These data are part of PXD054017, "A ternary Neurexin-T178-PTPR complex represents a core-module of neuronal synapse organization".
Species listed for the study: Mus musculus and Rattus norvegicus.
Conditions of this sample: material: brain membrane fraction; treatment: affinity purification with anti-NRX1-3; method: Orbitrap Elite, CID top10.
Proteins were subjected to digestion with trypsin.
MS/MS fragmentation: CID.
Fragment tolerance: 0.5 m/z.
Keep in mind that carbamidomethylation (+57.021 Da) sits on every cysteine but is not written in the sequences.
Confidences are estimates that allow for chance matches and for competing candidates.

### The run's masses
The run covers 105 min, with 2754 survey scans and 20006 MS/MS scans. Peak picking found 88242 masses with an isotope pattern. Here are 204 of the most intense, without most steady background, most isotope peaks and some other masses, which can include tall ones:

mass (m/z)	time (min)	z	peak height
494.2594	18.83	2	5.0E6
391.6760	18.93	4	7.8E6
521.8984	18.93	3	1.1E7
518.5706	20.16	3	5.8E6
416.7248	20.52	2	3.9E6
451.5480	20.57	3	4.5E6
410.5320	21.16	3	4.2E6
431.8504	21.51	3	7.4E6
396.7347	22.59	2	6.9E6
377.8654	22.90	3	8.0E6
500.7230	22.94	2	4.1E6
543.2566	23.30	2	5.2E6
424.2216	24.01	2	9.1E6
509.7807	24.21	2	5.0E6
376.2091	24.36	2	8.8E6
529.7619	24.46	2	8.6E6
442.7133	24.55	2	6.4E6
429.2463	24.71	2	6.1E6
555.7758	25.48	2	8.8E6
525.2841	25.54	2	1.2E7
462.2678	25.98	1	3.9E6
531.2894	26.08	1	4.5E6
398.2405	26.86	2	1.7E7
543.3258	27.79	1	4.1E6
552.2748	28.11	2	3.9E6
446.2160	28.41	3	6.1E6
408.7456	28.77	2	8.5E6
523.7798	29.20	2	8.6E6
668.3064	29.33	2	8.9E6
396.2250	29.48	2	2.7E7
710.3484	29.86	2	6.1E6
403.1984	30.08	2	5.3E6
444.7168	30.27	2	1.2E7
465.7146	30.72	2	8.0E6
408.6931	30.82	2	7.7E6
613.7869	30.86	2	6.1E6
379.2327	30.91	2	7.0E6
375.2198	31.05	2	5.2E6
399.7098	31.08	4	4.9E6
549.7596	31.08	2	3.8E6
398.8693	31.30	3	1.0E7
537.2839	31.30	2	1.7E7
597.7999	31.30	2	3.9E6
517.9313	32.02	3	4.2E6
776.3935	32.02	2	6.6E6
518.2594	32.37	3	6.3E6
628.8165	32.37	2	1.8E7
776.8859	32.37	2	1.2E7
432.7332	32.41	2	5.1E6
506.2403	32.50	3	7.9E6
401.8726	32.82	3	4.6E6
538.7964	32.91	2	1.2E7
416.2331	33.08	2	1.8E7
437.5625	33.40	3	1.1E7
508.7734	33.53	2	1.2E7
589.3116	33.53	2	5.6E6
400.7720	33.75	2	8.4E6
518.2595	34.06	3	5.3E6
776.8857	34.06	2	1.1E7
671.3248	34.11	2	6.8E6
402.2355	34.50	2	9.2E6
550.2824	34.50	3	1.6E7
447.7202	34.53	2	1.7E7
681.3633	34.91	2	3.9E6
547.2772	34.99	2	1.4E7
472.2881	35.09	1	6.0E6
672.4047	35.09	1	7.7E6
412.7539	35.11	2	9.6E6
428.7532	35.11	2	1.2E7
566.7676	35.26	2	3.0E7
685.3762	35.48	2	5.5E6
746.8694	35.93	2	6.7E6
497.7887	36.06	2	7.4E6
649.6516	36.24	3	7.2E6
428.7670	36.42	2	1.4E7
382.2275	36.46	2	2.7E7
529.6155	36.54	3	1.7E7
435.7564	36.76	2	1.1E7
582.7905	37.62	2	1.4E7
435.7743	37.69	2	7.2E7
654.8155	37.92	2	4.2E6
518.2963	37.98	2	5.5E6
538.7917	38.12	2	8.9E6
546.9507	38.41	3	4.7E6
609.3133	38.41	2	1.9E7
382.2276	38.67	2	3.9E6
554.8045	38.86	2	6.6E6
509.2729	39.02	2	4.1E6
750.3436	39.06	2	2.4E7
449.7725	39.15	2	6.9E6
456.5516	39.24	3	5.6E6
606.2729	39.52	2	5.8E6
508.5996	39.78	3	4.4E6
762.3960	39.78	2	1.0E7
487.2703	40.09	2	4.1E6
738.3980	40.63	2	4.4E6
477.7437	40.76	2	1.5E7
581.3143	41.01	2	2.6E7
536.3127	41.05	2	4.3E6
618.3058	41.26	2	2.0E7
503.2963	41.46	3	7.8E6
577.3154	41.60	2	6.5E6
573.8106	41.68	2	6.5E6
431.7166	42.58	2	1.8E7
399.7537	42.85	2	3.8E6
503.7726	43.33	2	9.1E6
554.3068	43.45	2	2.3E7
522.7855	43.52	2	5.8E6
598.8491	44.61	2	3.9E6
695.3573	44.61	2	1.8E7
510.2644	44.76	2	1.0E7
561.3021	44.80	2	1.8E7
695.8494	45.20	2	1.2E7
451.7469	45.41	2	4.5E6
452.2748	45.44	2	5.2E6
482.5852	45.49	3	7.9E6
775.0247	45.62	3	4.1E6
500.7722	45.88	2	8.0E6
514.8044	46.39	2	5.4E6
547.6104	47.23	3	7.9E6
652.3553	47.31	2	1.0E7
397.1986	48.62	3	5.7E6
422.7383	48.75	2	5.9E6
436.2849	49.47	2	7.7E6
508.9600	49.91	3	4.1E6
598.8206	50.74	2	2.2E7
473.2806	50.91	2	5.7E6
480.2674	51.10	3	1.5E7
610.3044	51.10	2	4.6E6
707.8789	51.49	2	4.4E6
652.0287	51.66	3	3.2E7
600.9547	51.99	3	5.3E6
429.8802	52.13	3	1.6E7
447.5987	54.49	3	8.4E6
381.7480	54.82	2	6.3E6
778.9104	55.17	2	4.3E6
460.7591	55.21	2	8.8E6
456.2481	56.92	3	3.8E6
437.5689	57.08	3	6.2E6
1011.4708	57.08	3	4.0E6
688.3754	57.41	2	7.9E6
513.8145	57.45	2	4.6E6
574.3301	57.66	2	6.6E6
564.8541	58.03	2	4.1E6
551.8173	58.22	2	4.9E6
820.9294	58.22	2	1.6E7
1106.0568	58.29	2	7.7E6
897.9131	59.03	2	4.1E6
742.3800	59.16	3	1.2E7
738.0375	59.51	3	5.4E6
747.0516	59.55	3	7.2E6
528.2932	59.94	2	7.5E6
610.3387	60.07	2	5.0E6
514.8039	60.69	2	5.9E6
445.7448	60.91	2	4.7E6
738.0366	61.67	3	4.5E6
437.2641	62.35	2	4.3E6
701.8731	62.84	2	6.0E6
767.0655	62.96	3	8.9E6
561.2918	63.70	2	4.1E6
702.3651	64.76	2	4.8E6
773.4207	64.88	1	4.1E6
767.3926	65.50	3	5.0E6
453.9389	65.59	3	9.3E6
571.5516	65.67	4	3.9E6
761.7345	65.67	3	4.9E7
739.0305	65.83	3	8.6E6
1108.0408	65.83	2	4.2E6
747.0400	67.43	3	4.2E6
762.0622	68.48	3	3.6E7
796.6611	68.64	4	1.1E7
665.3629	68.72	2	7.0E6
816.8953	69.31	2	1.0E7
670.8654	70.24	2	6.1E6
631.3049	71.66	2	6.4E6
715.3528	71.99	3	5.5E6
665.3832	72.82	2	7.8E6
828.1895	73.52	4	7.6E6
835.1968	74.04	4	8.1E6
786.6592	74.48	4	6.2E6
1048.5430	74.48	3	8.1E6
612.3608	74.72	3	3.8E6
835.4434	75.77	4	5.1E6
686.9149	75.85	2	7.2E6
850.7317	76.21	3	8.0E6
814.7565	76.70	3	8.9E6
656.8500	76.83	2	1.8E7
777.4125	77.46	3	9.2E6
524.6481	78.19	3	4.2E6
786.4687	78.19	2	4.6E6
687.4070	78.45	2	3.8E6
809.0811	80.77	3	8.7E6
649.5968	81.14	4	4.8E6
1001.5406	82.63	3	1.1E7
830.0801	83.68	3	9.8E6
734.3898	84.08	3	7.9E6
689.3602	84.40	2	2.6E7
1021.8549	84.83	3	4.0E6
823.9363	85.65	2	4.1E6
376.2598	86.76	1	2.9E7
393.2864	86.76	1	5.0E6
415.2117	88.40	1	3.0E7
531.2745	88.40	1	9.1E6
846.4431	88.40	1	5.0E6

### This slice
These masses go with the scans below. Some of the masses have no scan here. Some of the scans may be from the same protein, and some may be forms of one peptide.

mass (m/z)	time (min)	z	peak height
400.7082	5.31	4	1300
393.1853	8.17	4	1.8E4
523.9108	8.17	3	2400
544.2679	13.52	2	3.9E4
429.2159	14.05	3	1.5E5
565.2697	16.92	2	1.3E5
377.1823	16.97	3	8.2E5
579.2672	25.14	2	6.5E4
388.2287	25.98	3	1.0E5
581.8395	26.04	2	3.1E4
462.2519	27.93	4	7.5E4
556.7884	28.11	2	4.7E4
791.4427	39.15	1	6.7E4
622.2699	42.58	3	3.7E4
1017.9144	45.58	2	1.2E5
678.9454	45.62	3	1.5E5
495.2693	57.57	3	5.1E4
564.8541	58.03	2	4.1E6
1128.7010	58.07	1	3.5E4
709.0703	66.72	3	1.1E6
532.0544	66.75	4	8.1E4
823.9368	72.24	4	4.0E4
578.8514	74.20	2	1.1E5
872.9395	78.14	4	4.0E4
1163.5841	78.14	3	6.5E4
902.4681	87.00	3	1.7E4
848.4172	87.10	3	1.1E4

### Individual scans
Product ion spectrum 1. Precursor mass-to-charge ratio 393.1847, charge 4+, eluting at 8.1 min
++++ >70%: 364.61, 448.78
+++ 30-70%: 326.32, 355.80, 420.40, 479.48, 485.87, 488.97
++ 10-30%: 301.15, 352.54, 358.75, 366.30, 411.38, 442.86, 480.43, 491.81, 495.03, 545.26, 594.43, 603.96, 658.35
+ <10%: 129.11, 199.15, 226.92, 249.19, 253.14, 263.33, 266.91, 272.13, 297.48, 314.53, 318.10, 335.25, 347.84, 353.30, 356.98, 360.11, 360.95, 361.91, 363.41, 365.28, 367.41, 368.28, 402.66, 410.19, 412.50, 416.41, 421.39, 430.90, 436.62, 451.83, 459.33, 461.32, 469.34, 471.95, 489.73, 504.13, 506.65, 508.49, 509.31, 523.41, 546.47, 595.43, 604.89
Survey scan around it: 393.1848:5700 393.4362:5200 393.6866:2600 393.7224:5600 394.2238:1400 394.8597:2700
Peak assignments:
  355.80 y6^2+
  420.40 y7^2+ +E
  488.97 y8^2+ +H
  603.96 y10^2+ +DD
  448.78 y11^3+ +H
  491.81 y12^3+ +E
  479.48 b4
  594.43 b5 +D
  366.30 b6^2+ +H
  364.61 b3 or y9^3+
  411.38 y3-NH3 or y7-H2O^2+
  480.43 b4 M+1
  595.43 b5 M+1
Possible peptides:
* PEHDDHEGQPRPR (prob. 0.99)

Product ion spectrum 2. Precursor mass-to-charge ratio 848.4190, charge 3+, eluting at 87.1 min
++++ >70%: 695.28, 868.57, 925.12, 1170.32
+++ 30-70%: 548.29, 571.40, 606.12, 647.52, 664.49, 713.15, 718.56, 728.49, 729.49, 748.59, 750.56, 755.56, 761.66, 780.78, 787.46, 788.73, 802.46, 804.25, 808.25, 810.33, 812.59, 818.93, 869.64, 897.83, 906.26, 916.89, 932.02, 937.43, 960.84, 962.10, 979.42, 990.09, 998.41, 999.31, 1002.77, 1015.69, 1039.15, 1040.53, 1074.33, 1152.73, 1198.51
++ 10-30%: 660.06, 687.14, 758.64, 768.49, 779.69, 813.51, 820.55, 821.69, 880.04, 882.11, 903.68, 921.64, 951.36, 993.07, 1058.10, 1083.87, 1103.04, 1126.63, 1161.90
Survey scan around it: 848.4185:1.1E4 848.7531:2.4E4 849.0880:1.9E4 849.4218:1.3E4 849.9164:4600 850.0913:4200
Peak assignments:
  548.29 y5
  695.28 y6 +F
  808.25 y7 +L
  921.64 y8 +L
  728.49 b7
  868.57 b17^2+
  925.12 b18^2+ +L
  1170.32 b22^2+
  768.49 b8-NH3
Possible peptides:
* N[Deamidated]SLLGIEGANSIFTGFLLFPDMDA (prob. 0.80)
* NSLLGIEGAN[Deamidated]SIFTGFLLFPDMDA (prob. 0.05)
* something unlisted (prob. 0.15)
Localization is not certain.

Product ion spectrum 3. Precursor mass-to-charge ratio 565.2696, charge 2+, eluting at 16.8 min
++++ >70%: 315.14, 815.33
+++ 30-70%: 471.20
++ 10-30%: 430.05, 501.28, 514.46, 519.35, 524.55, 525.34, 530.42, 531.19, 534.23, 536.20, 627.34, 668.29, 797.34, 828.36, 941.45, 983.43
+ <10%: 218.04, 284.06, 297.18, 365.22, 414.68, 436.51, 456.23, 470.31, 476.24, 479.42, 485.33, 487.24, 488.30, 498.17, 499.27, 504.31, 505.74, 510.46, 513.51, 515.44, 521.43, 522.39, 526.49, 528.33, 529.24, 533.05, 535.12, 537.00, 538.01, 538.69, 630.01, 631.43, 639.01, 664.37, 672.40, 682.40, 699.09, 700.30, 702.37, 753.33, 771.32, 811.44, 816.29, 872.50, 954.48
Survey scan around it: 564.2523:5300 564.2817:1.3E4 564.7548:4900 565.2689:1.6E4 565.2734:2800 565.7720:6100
Peak assignments:
  218.04 y2 +AK
  315.14 y3 +P
  668.29 y6 +THD
  828.36 y7 +C
  414.68 y7^2+
  941.45 y8 +L
  471.20 y8^2+
  700.30 b6
  815.33 b7 +D
  983.43 b9 +PA
  297.18 y3-H2O
  797.34 b7-H2O
  816.29 b7 M+1
Possible peptides:
* TSLCTHDPAK (prob. 0.98)

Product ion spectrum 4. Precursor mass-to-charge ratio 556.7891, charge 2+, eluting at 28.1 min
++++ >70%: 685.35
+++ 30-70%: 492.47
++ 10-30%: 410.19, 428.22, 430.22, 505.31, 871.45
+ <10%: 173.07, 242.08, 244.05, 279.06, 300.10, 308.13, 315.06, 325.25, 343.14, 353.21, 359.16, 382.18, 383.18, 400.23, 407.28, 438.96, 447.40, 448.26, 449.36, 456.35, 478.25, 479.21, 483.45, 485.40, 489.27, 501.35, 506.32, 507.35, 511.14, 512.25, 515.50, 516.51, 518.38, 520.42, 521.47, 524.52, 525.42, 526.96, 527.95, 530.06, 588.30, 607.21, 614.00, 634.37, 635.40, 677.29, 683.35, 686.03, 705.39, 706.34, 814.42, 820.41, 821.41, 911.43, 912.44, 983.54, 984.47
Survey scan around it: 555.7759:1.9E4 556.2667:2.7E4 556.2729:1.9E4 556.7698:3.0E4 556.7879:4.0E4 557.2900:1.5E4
Peak assignments:
  430.22 y4
  501.35 y5 +A
  588.30 y6 +S
  685.35 y7 +P
  814.42 y8 +E
  871.45 y9 +G
  984.47 y10 +L
  492.47 y10^2+
  242.08 b3 +GAL
  428.22 b5 +GE
  683.35 b8 +PSA
  410.19 b5-H2O
  400.23 a5
Possible peptides:
* GALGEPSAPSAR (prob. 0.99)

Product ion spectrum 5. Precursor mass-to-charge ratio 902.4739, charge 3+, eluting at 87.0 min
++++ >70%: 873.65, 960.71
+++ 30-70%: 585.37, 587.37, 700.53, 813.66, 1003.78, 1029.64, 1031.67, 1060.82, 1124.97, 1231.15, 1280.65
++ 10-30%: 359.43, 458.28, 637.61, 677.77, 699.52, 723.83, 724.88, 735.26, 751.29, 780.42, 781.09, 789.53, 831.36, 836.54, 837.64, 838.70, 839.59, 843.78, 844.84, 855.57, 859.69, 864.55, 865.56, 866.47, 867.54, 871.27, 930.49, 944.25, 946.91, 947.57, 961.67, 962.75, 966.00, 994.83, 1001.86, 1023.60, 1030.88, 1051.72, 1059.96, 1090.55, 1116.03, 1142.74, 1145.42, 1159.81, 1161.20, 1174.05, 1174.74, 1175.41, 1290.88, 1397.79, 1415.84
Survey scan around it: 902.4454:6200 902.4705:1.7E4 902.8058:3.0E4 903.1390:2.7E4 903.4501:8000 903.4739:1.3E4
Peak assignments:
  359.43 y3 +IVK
  587.37 y5 +EV
  700.53 y6 +L
  813.66 y7 +L
  960.71 y8 +F
  1031.67 y9 +A
  1159.81 y10 +Q
  1290.88 y11 +M
  585.37 b6
  930.49 b9 +TDE
  1029.64 b10 +V
  1415.84 b14
  873.65 b17^2+ +MQA
  946.91 b18^2+ +F
  1003.78 b19^2+ +L
  1124.97 b21^2+ +LE
  1174.05 b22^2+ +V
  944.25 y17-H2O^2+
  699.52 b14-H2O^2+
  864.55 b17-H2O^2+
  458.28 a5 or y4
  1142.74 y10-NH3 or b11
  961.67 y8 M+1
Possible peptides:
* LDEAGVTDEVLDSAMQAFLLEVIVK (prob. 0.99)

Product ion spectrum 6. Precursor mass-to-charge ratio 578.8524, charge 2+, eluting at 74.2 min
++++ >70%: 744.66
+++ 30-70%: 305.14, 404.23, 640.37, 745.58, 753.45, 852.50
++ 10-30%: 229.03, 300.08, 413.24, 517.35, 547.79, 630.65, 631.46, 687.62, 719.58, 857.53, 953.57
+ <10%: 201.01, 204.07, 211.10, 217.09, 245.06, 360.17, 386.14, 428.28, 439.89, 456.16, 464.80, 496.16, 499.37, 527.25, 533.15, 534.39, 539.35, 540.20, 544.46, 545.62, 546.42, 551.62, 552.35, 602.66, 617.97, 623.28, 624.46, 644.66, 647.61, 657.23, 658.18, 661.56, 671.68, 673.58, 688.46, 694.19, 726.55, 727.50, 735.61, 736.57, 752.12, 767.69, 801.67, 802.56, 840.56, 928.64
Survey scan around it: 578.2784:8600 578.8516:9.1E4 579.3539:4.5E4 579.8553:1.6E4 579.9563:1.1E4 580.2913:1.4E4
Peak assignments:
  204.07 y2 +GK
  305.14 y3 +T
  404.23 y4 +V
  517.35 y5 +L
  744.66 y7 +NL
  857.53 y8 +L
  928.64 y9 +A
  464.80 y9^2+
  229.03 b2 +[Formyl]-TV
  300.08 b3 +A
  413.24 b4 +L
  527.25 b5 +N
  640.37 b6 +L
  753.45 b7 +L
  852.50 b8 +V
  953.57 b9 +T
  726.55 y7-H2O
  727.50 y7-NH3
  840.56 y8-NH3
  211.10 b2-H2O
  623.28 b6-NH3
  745.58 y7 M+1
Possible peptides:
* [Formyl]-TVALNLLVTGK (prob. 0.90)

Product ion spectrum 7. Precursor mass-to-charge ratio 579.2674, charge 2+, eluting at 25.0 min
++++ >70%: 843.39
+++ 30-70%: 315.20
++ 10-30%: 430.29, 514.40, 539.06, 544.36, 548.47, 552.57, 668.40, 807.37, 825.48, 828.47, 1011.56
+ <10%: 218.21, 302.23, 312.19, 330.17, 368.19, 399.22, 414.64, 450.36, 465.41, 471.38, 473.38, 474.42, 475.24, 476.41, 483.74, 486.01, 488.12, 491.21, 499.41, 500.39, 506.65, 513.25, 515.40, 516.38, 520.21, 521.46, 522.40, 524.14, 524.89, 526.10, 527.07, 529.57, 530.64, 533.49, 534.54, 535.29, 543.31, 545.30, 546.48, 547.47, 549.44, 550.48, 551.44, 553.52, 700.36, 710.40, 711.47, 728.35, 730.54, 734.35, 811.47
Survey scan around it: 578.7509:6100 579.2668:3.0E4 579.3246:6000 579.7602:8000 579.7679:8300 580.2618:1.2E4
Relative to scan 3, the neutral mass is about 28.00 Da heavier. Recurring here: that scan's y2, y3, y6 and y7. Shifted by that mass: scan 3's b6 to 728.35, b7 to 843.39, b9 to 1011.56.
Peak assignments:
  218.21 y2 +AK
  315.20 y3 +P
  430.29 y4 +D
  668.40 y6 +TH
  828.47 y7 +C
  330.17 b3 +[Formyl]-TSL
  728.35 b6 +CTH
  843.39 b7 +D
  1011.56 b9 +PA
  811.47 y7-NH3
  312.19 b3-H2O
  710.40 b6-H2O
  825.48 b7-H2O
  302.23 a3
  700.36 a6
Possible peptides:
* [Formyl]-TSLCTHDPAK (prob. 0.70)
* T[Formyl]SLCTHDPAK (prob. 0.10)
* TS[Formyl]LCTHDPAK (prob. 0.05)
Localization is not certain.

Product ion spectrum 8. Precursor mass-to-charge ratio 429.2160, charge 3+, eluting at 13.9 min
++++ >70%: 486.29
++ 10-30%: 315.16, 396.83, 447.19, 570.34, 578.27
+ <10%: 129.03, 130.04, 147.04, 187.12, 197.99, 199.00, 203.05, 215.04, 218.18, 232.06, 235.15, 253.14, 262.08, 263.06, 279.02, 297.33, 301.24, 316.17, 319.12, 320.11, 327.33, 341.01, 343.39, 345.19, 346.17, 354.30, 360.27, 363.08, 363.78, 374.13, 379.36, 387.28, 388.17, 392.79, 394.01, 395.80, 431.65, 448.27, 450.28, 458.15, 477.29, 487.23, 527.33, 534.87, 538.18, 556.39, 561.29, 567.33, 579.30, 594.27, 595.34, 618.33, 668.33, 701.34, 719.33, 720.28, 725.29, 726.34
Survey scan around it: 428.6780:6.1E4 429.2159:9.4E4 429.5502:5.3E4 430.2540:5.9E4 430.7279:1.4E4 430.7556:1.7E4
Peak assignments:
  147.04 y1 +K
  315.16 y3 +PA
  567.33 y5 +HD
  345.19 b3 +RTS
  458.15 b4 +L
  618.33 b5 +C
  719.33 b6 +T
  360.27 b6^2+
  486.29 b8^2+ +HD
  534.87 b9^2+ +P
  570.34 b10^2+ +A
  720.28 b6 M+1
Possible peptides:
* RTSLCTHDPAK (prob. 0.99)

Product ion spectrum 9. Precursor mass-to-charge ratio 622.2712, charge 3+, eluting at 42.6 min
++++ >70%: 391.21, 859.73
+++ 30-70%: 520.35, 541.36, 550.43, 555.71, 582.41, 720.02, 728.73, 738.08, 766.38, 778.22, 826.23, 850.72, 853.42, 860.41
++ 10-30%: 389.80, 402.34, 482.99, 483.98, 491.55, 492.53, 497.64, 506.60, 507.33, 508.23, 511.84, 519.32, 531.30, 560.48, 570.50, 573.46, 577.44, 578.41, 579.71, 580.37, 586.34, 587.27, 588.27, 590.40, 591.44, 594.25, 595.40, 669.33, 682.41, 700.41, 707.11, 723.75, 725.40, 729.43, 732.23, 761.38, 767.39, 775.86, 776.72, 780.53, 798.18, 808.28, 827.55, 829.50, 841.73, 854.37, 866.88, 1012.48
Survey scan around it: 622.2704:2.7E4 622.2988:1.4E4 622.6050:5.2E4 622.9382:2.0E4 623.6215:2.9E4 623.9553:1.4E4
Peak assignments: nothing assigned
Possible peptides: unknown

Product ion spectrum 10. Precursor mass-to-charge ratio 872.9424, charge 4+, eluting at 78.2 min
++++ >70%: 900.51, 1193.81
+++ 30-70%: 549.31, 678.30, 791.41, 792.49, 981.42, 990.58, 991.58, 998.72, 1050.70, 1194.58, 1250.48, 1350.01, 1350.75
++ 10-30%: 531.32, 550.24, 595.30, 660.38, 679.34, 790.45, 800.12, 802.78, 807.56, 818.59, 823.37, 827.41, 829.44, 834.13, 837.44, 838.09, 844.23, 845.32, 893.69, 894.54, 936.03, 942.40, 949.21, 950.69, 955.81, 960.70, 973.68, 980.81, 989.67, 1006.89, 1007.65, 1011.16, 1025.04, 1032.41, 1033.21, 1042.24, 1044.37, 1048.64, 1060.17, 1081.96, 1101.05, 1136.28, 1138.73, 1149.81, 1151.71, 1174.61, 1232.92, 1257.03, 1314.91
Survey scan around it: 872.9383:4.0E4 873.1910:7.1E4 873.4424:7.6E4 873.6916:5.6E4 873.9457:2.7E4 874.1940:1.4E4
Peak assignments:
  549.31 y5
  678.30 y6 +E
  791.41 y7 +I
  990.58 y9 +QA
  950.69 b17^2+
  1006.89 b18^2+ +L
  1050.70 b19^2+ +S
  1136.28 b21^2+ +GN
  1193.81 b22^2+ +D
  1250.48 b23^2+ +I
  1350.01 b25^2+ +QA
  531.32 y5-H2O
  550.24 y5 M+1
  679.34 y6 M+1
  792.49 y7 M+1
Possible peptides:
* SVSQGLTWTWSSLHTLDLSGNDIQAIEPGTFK (prob. 0.90)

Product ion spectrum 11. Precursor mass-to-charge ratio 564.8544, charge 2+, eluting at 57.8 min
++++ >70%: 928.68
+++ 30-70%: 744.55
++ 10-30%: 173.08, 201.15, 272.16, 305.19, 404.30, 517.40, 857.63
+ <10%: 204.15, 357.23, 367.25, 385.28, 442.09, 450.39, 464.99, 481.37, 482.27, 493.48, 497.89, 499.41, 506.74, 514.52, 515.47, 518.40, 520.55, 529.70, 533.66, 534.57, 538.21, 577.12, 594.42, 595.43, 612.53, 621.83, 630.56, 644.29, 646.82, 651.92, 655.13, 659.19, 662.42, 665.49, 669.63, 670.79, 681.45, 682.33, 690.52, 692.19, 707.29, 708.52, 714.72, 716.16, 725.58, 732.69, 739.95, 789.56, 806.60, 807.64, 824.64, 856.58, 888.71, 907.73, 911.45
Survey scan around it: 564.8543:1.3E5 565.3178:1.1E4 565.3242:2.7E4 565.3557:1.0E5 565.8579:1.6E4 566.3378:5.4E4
Relative to scan 6, the neutral mass is about 28.00 Da lighter. The peaks in common include that scan's y2, y3, y4, y5, y7, y8, y9 and y9^2+. Moved by the same mass: scan 6's b2 to 201.15, b3 to 272.16, b4 to 385.28, b7 to 725.58, b8 to 824.64.
Peak assignments:
  204.15 y2 +GK
  305.19 y3 +T
  404.30 y4 +V
  517.40 y5 +L
  630.56 y6 +L
  744.55 y7 +N
  857.63 y8 +L
  928.68 y9 +A
  464.99 y9^2+
  514.52 y10^2+ +V
  201.15 b2 +TV
  272.16 b3 +A
  385.28 b4 +L
  725.58 b7 +NLL
  824.64 b8 +V
  481.37 b5-H2O
  482.27 b5-NH3
  594.42 b6-H2O
  806.60 b8-H2O
  173.08 a2
  357.23 a4
  518.40 y5 M+1
Possible peptides:
* TVALNLLVTGK (prob. 0.99)

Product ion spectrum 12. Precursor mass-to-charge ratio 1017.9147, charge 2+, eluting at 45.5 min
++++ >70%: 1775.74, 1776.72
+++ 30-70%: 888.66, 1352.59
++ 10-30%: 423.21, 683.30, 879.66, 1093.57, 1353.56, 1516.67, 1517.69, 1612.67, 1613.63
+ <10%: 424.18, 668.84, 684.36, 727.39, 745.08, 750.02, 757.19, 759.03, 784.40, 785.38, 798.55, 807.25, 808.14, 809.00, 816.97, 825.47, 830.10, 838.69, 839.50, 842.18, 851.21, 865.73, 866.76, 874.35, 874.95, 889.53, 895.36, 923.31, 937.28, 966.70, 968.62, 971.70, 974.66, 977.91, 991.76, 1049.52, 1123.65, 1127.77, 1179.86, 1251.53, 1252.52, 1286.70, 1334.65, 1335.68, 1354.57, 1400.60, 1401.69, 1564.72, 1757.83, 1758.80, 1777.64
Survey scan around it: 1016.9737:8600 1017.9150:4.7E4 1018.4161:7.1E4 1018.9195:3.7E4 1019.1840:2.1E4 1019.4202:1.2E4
Peak assignments:
  423.21 y4
  683.30 y6 +PY
  784.40 y7 +T
  1123.65 y10 +HSD
  1286.70 y11 +Y
  1400.60 y12 +N
  1775.74 y15 +PDY
  1049.52 b8
  1251.53 b10 +SD
  1352.59 b11 +T
  1612.67 b13 +PY
  895.36 b7-NH3
  1334.65 b11-H2O
  879.66 y15-H2O^2+ or b14-H2O^2+
  888.66 y15^2+ or b14^2+
  684.36 y6 M+1
  785.38 y7 M+1
  1252.52 b10 M+1
  1353.56 b11 M+1
  1401.69 y12 M+1
  1613.63 b13 M+1
  1776.72 y15 M+1
Possible peptides:
* VCPDYNYHSDTPYYPSG (prob. 0.99)

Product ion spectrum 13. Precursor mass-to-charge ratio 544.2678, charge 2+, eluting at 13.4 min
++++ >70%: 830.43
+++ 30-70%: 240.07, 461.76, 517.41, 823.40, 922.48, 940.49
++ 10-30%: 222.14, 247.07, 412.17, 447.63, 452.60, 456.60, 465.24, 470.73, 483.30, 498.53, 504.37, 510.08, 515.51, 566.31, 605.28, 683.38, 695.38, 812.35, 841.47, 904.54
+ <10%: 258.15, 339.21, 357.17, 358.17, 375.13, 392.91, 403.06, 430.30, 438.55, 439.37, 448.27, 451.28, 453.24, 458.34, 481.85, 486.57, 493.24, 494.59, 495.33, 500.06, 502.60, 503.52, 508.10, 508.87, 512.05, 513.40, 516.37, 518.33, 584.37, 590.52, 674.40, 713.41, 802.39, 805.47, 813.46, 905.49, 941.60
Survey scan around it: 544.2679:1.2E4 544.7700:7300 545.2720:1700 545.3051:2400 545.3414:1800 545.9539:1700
Peak assignments:
  247.07 y2 +VE
  375.13 y3 +Q
  504.37 y4 +E
  605.28 y5 +T
  830.43 y7 +PQ
  258.15 b2 +EK
  483.30 b4 +PQ
  584.37 b5 +T
  713.41 b6 +E
  841.47 b7 +Q
  940.49 b8 +V
  240.07 b2-H2O
  465.24 b4-H2O
  566.31 b5-H2O
  695.38 b6-H2O
  823.40 b7-H2O
  922.48 b8-H2O
  357.17 y3-H2O or b6^2+
  470.73 b8^2+ or y8-H2O^2+
  941.60 b8 M+1
Possible peptides:
* EKPQTEQVE (prob. 0.99)

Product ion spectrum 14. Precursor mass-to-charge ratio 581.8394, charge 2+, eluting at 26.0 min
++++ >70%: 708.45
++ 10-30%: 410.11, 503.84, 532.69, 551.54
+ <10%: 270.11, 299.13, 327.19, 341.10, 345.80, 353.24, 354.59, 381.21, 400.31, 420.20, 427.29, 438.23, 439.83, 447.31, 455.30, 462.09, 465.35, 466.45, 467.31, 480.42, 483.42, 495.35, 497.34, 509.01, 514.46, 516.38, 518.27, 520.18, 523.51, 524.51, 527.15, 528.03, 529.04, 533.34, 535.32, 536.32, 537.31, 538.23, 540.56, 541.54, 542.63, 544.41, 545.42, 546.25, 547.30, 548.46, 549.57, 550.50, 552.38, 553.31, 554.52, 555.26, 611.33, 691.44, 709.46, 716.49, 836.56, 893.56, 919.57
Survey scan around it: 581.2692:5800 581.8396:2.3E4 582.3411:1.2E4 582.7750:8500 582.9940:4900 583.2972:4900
Peak assignments:
  400.31 y3 +RPK
  514.46 y4 +N
  611.33 y5 +P
  708.45 y6 +P
  836.56 y7 +Q
  893.56 y8 +G
  503.84 y9^2+ +L
  270.11 b3 +GVL
  327.19 b4 +G
  455.30 b5 +Q
  919.57 b9
  497.34 y4-NH3
  691.44 y6-NH3
  438.23 b5-NH3
  535.32 b6-NH3
  709.46 y6 M+1
Possible peptides:
* GVLGQPPNRPK (prob. 0.99)

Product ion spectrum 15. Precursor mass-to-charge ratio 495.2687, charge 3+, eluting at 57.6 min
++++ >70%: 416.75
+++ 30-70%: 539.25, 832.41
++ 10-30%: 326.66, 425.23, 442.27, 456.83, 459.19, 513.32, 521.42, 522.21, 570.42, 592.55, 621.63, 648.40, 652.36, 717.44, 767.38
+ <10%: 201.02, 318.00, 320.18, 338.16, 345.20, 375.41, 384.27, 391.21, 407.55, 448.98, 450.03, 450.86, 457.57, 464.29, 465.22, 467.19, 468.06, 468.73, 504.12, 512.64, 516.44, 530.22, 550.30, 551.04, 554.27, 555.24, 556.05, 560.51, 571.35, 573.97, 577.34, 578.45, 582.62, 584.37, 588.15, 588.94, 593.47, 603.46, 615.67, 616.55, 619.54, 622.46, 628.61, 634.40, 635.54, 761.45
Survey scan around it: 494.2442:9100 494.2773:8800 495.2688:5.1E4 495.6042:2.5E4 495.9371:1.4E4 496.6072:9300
Peak assignments:
  338.16 y2 +YR
  425.23 y3 +S
  539.25 y4 +N
  652.36 y5 +L
  326.66 y5^2+
  767.38 y6 +D
  384.27 y6^2+
  457.57 y7^2+ +F
  442.27 b4
  513.32 b5 +A
  570.42 b6 +G
  717.44 b7 +F
  832.41 b8 +D
  416.75 b8^2+
  320.18 y2-H2O
  571.35 b6 M+1
Possible peptides:
* KVTIAGFDLNSYR (prob. 0.99)

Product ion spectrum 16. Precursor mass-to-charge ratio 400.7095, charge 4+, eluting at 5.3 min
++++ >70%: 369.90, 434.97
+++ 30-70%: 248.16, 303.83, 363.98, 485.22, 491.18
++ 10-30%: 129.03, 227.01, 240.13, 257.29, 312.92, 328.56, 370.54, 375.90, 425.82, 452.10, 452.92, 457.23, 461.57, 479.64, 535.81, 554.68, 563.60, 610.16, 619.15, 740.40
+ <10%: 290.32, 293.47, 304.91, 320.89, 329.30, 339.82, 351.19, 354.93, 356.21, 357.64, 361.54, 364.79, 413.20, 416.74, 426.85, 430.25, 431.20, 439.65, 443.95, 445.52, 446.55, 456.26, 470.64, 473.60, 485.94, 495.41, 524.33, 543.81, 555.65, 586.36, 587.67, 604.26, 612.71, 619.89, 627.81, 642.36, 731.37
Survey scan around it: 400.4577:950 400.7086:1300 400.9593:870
Peak assignments:
  248.16 y2 +TK
  257.29 y4^2+ +HK
  642.36 y5 +E
  434.97 y7^2+ +PE
  563.60 y9^2+ +EK
  627.81 y10^2+ +E
  491.18 y12^3+ +DT
  731.37 b6
  543.81 b9^2+ +PEE
  485.22 b12^3+ +HKT
  129.03 y1-H2O
  227.01 b2-NH3
  456.26 b4-H2O
  457.23 b4-NH3
Possible peptides:
* KDTEEKPEEHKTK selected as M+1 (prob. 0.99)

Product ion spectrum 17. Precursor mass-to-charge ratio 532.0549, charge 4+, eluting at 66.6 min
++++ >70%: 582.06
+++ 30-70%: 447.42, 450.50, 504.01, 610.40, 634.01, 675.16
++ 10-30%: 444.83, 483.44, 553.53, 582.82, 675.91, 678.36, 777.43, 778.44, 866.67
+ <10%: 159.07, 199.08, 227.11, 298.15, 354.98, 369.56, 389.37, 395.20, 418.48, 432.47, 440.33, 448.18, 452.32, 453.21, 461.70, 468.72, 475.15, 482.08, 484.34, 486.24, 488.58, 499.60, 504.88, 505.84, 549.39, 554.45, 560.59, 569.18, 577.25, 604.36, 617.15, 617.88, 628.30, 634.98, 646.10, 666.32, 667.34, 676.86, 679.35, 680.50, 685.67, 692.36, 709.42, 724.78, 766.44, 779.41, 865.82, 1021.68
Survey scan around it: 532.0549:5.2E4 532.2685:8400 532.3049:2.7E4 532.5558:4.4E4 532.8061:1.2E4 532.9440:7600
Peak assignments:
  447.42 y8^2+
  504.01 y9^2+ +L
  553.53 y10^2+ +V
  582.06 y11^2+ +G
  675.16 y12^2+ +W
  450.50 y12^3+
  483.44 y13^3+ +V
  610.40 y17^3+
  634.01 y18^3+ +A
  298.15 b3 +LLA
  395.20 b4 +P
  549.39 b6 +PG
  678.36 b7 +E
  777.43 b8 +V
  709.42 b14^2+
  199.08 a2
  159.07 imm. W
  679.35 b7 M+1
Possible peptides:
* LLAPPGEVWGVLGQPPNRPK (prob. 0.99)

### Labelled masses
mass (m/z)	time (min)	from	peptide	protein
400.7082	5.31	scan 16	KDTEEKPEEHKTK selected as M+1	Ccsap
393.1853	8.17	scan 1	PEHDDHEGQPRPR	Nxph3
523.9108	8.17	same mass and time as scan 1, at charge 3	PEHDDHEGQPRPR	Nxph3
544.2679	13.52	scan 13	EKPQTEQVE	Tpst1
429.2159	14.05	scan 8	RTSLCTHDPAK	Nxph3
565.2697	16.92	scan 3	TSLCTHDPAK	Nxph3
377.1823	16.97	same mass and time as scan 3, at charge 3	TSLCTHDPAK	Nxph3
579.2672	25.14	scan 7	[Formyl]-TSLCTHDPAK (site uncertain)	Nxph3
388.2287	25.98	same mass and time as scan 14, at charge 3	GVLGQPPNRPK	Nxph3
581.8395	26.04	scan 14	GVLGQPPNRPK	Nxph3
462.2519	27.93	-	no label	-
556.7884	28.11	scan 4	GALGEPSAPSAR	Ccsap
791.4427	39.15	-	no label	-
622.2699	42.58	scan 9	no label	-
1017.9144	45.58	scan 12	VCPDYNYHSDTPYYPSG	Nxph3
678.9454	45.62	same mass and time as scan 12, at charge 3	VCPDYNYHSDTPYYPSG	Nxph3
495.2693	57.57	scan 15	KVTIAGFDLNSYR	Tpst1
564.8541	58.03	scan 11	TVALNLLVTGK	Nxph3
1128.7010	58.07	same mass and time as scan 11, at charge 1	TVALNLLVTGK	Nxph3
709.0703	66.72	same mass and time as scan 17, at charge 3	LLAPPGEVWGVLGQPPNRPK	Nxph3
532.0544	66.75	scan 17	LLAPPGEVWGVLGQPPNRPK	Nxph3
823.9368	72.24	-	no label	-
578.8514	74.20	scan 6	[Formyl]-TVALNLLVTGK	Nxph3
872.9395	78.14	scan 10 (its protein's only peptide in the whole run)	SVSQGLTWTWSSLHTLDLSGNDIQAIEPGTFK	Lrrtm4 (rests on one peptide)
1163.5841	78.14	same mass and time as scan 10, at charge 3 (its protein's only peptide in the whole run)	SVSQGLTWTWSSLHTLDLSGNDIQAIEPGTFK	Lrrtm4 (rests on one peptide)
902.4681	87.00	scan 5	LDEAGVTDEVLDSAMQAFLLEVIVK	Tpst1
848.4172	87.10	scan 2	N[Deamidated]SLLGIEGANSIFTGFLLFPDMDA (site uncertain)	C1qb

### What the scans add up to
- Scans 1, 3, 6, 7, 8, 11, 12, 14 and 17: 7 peptides of Neurexophilin-3 (Nxph3, Q91VX5). These scans cover residues 33-45, 68-87, 111-121, 187-197 and 236-252 of its 252 residues.
- Scans 4 and 16: 2 peptides of Centriole, cilia and spindle-associated protein (Ccsap, Q8QZT2). These scans cover residues 70-81 and 110-122 of its 252 residues.
- Scans 5, 13 and 15: 3 peptides of Protein-tyrosine sulfotransferase 1 (Tpst1, O70281). These scans cover residues 124-148, 197-209 and 362-370 of its 370 residues.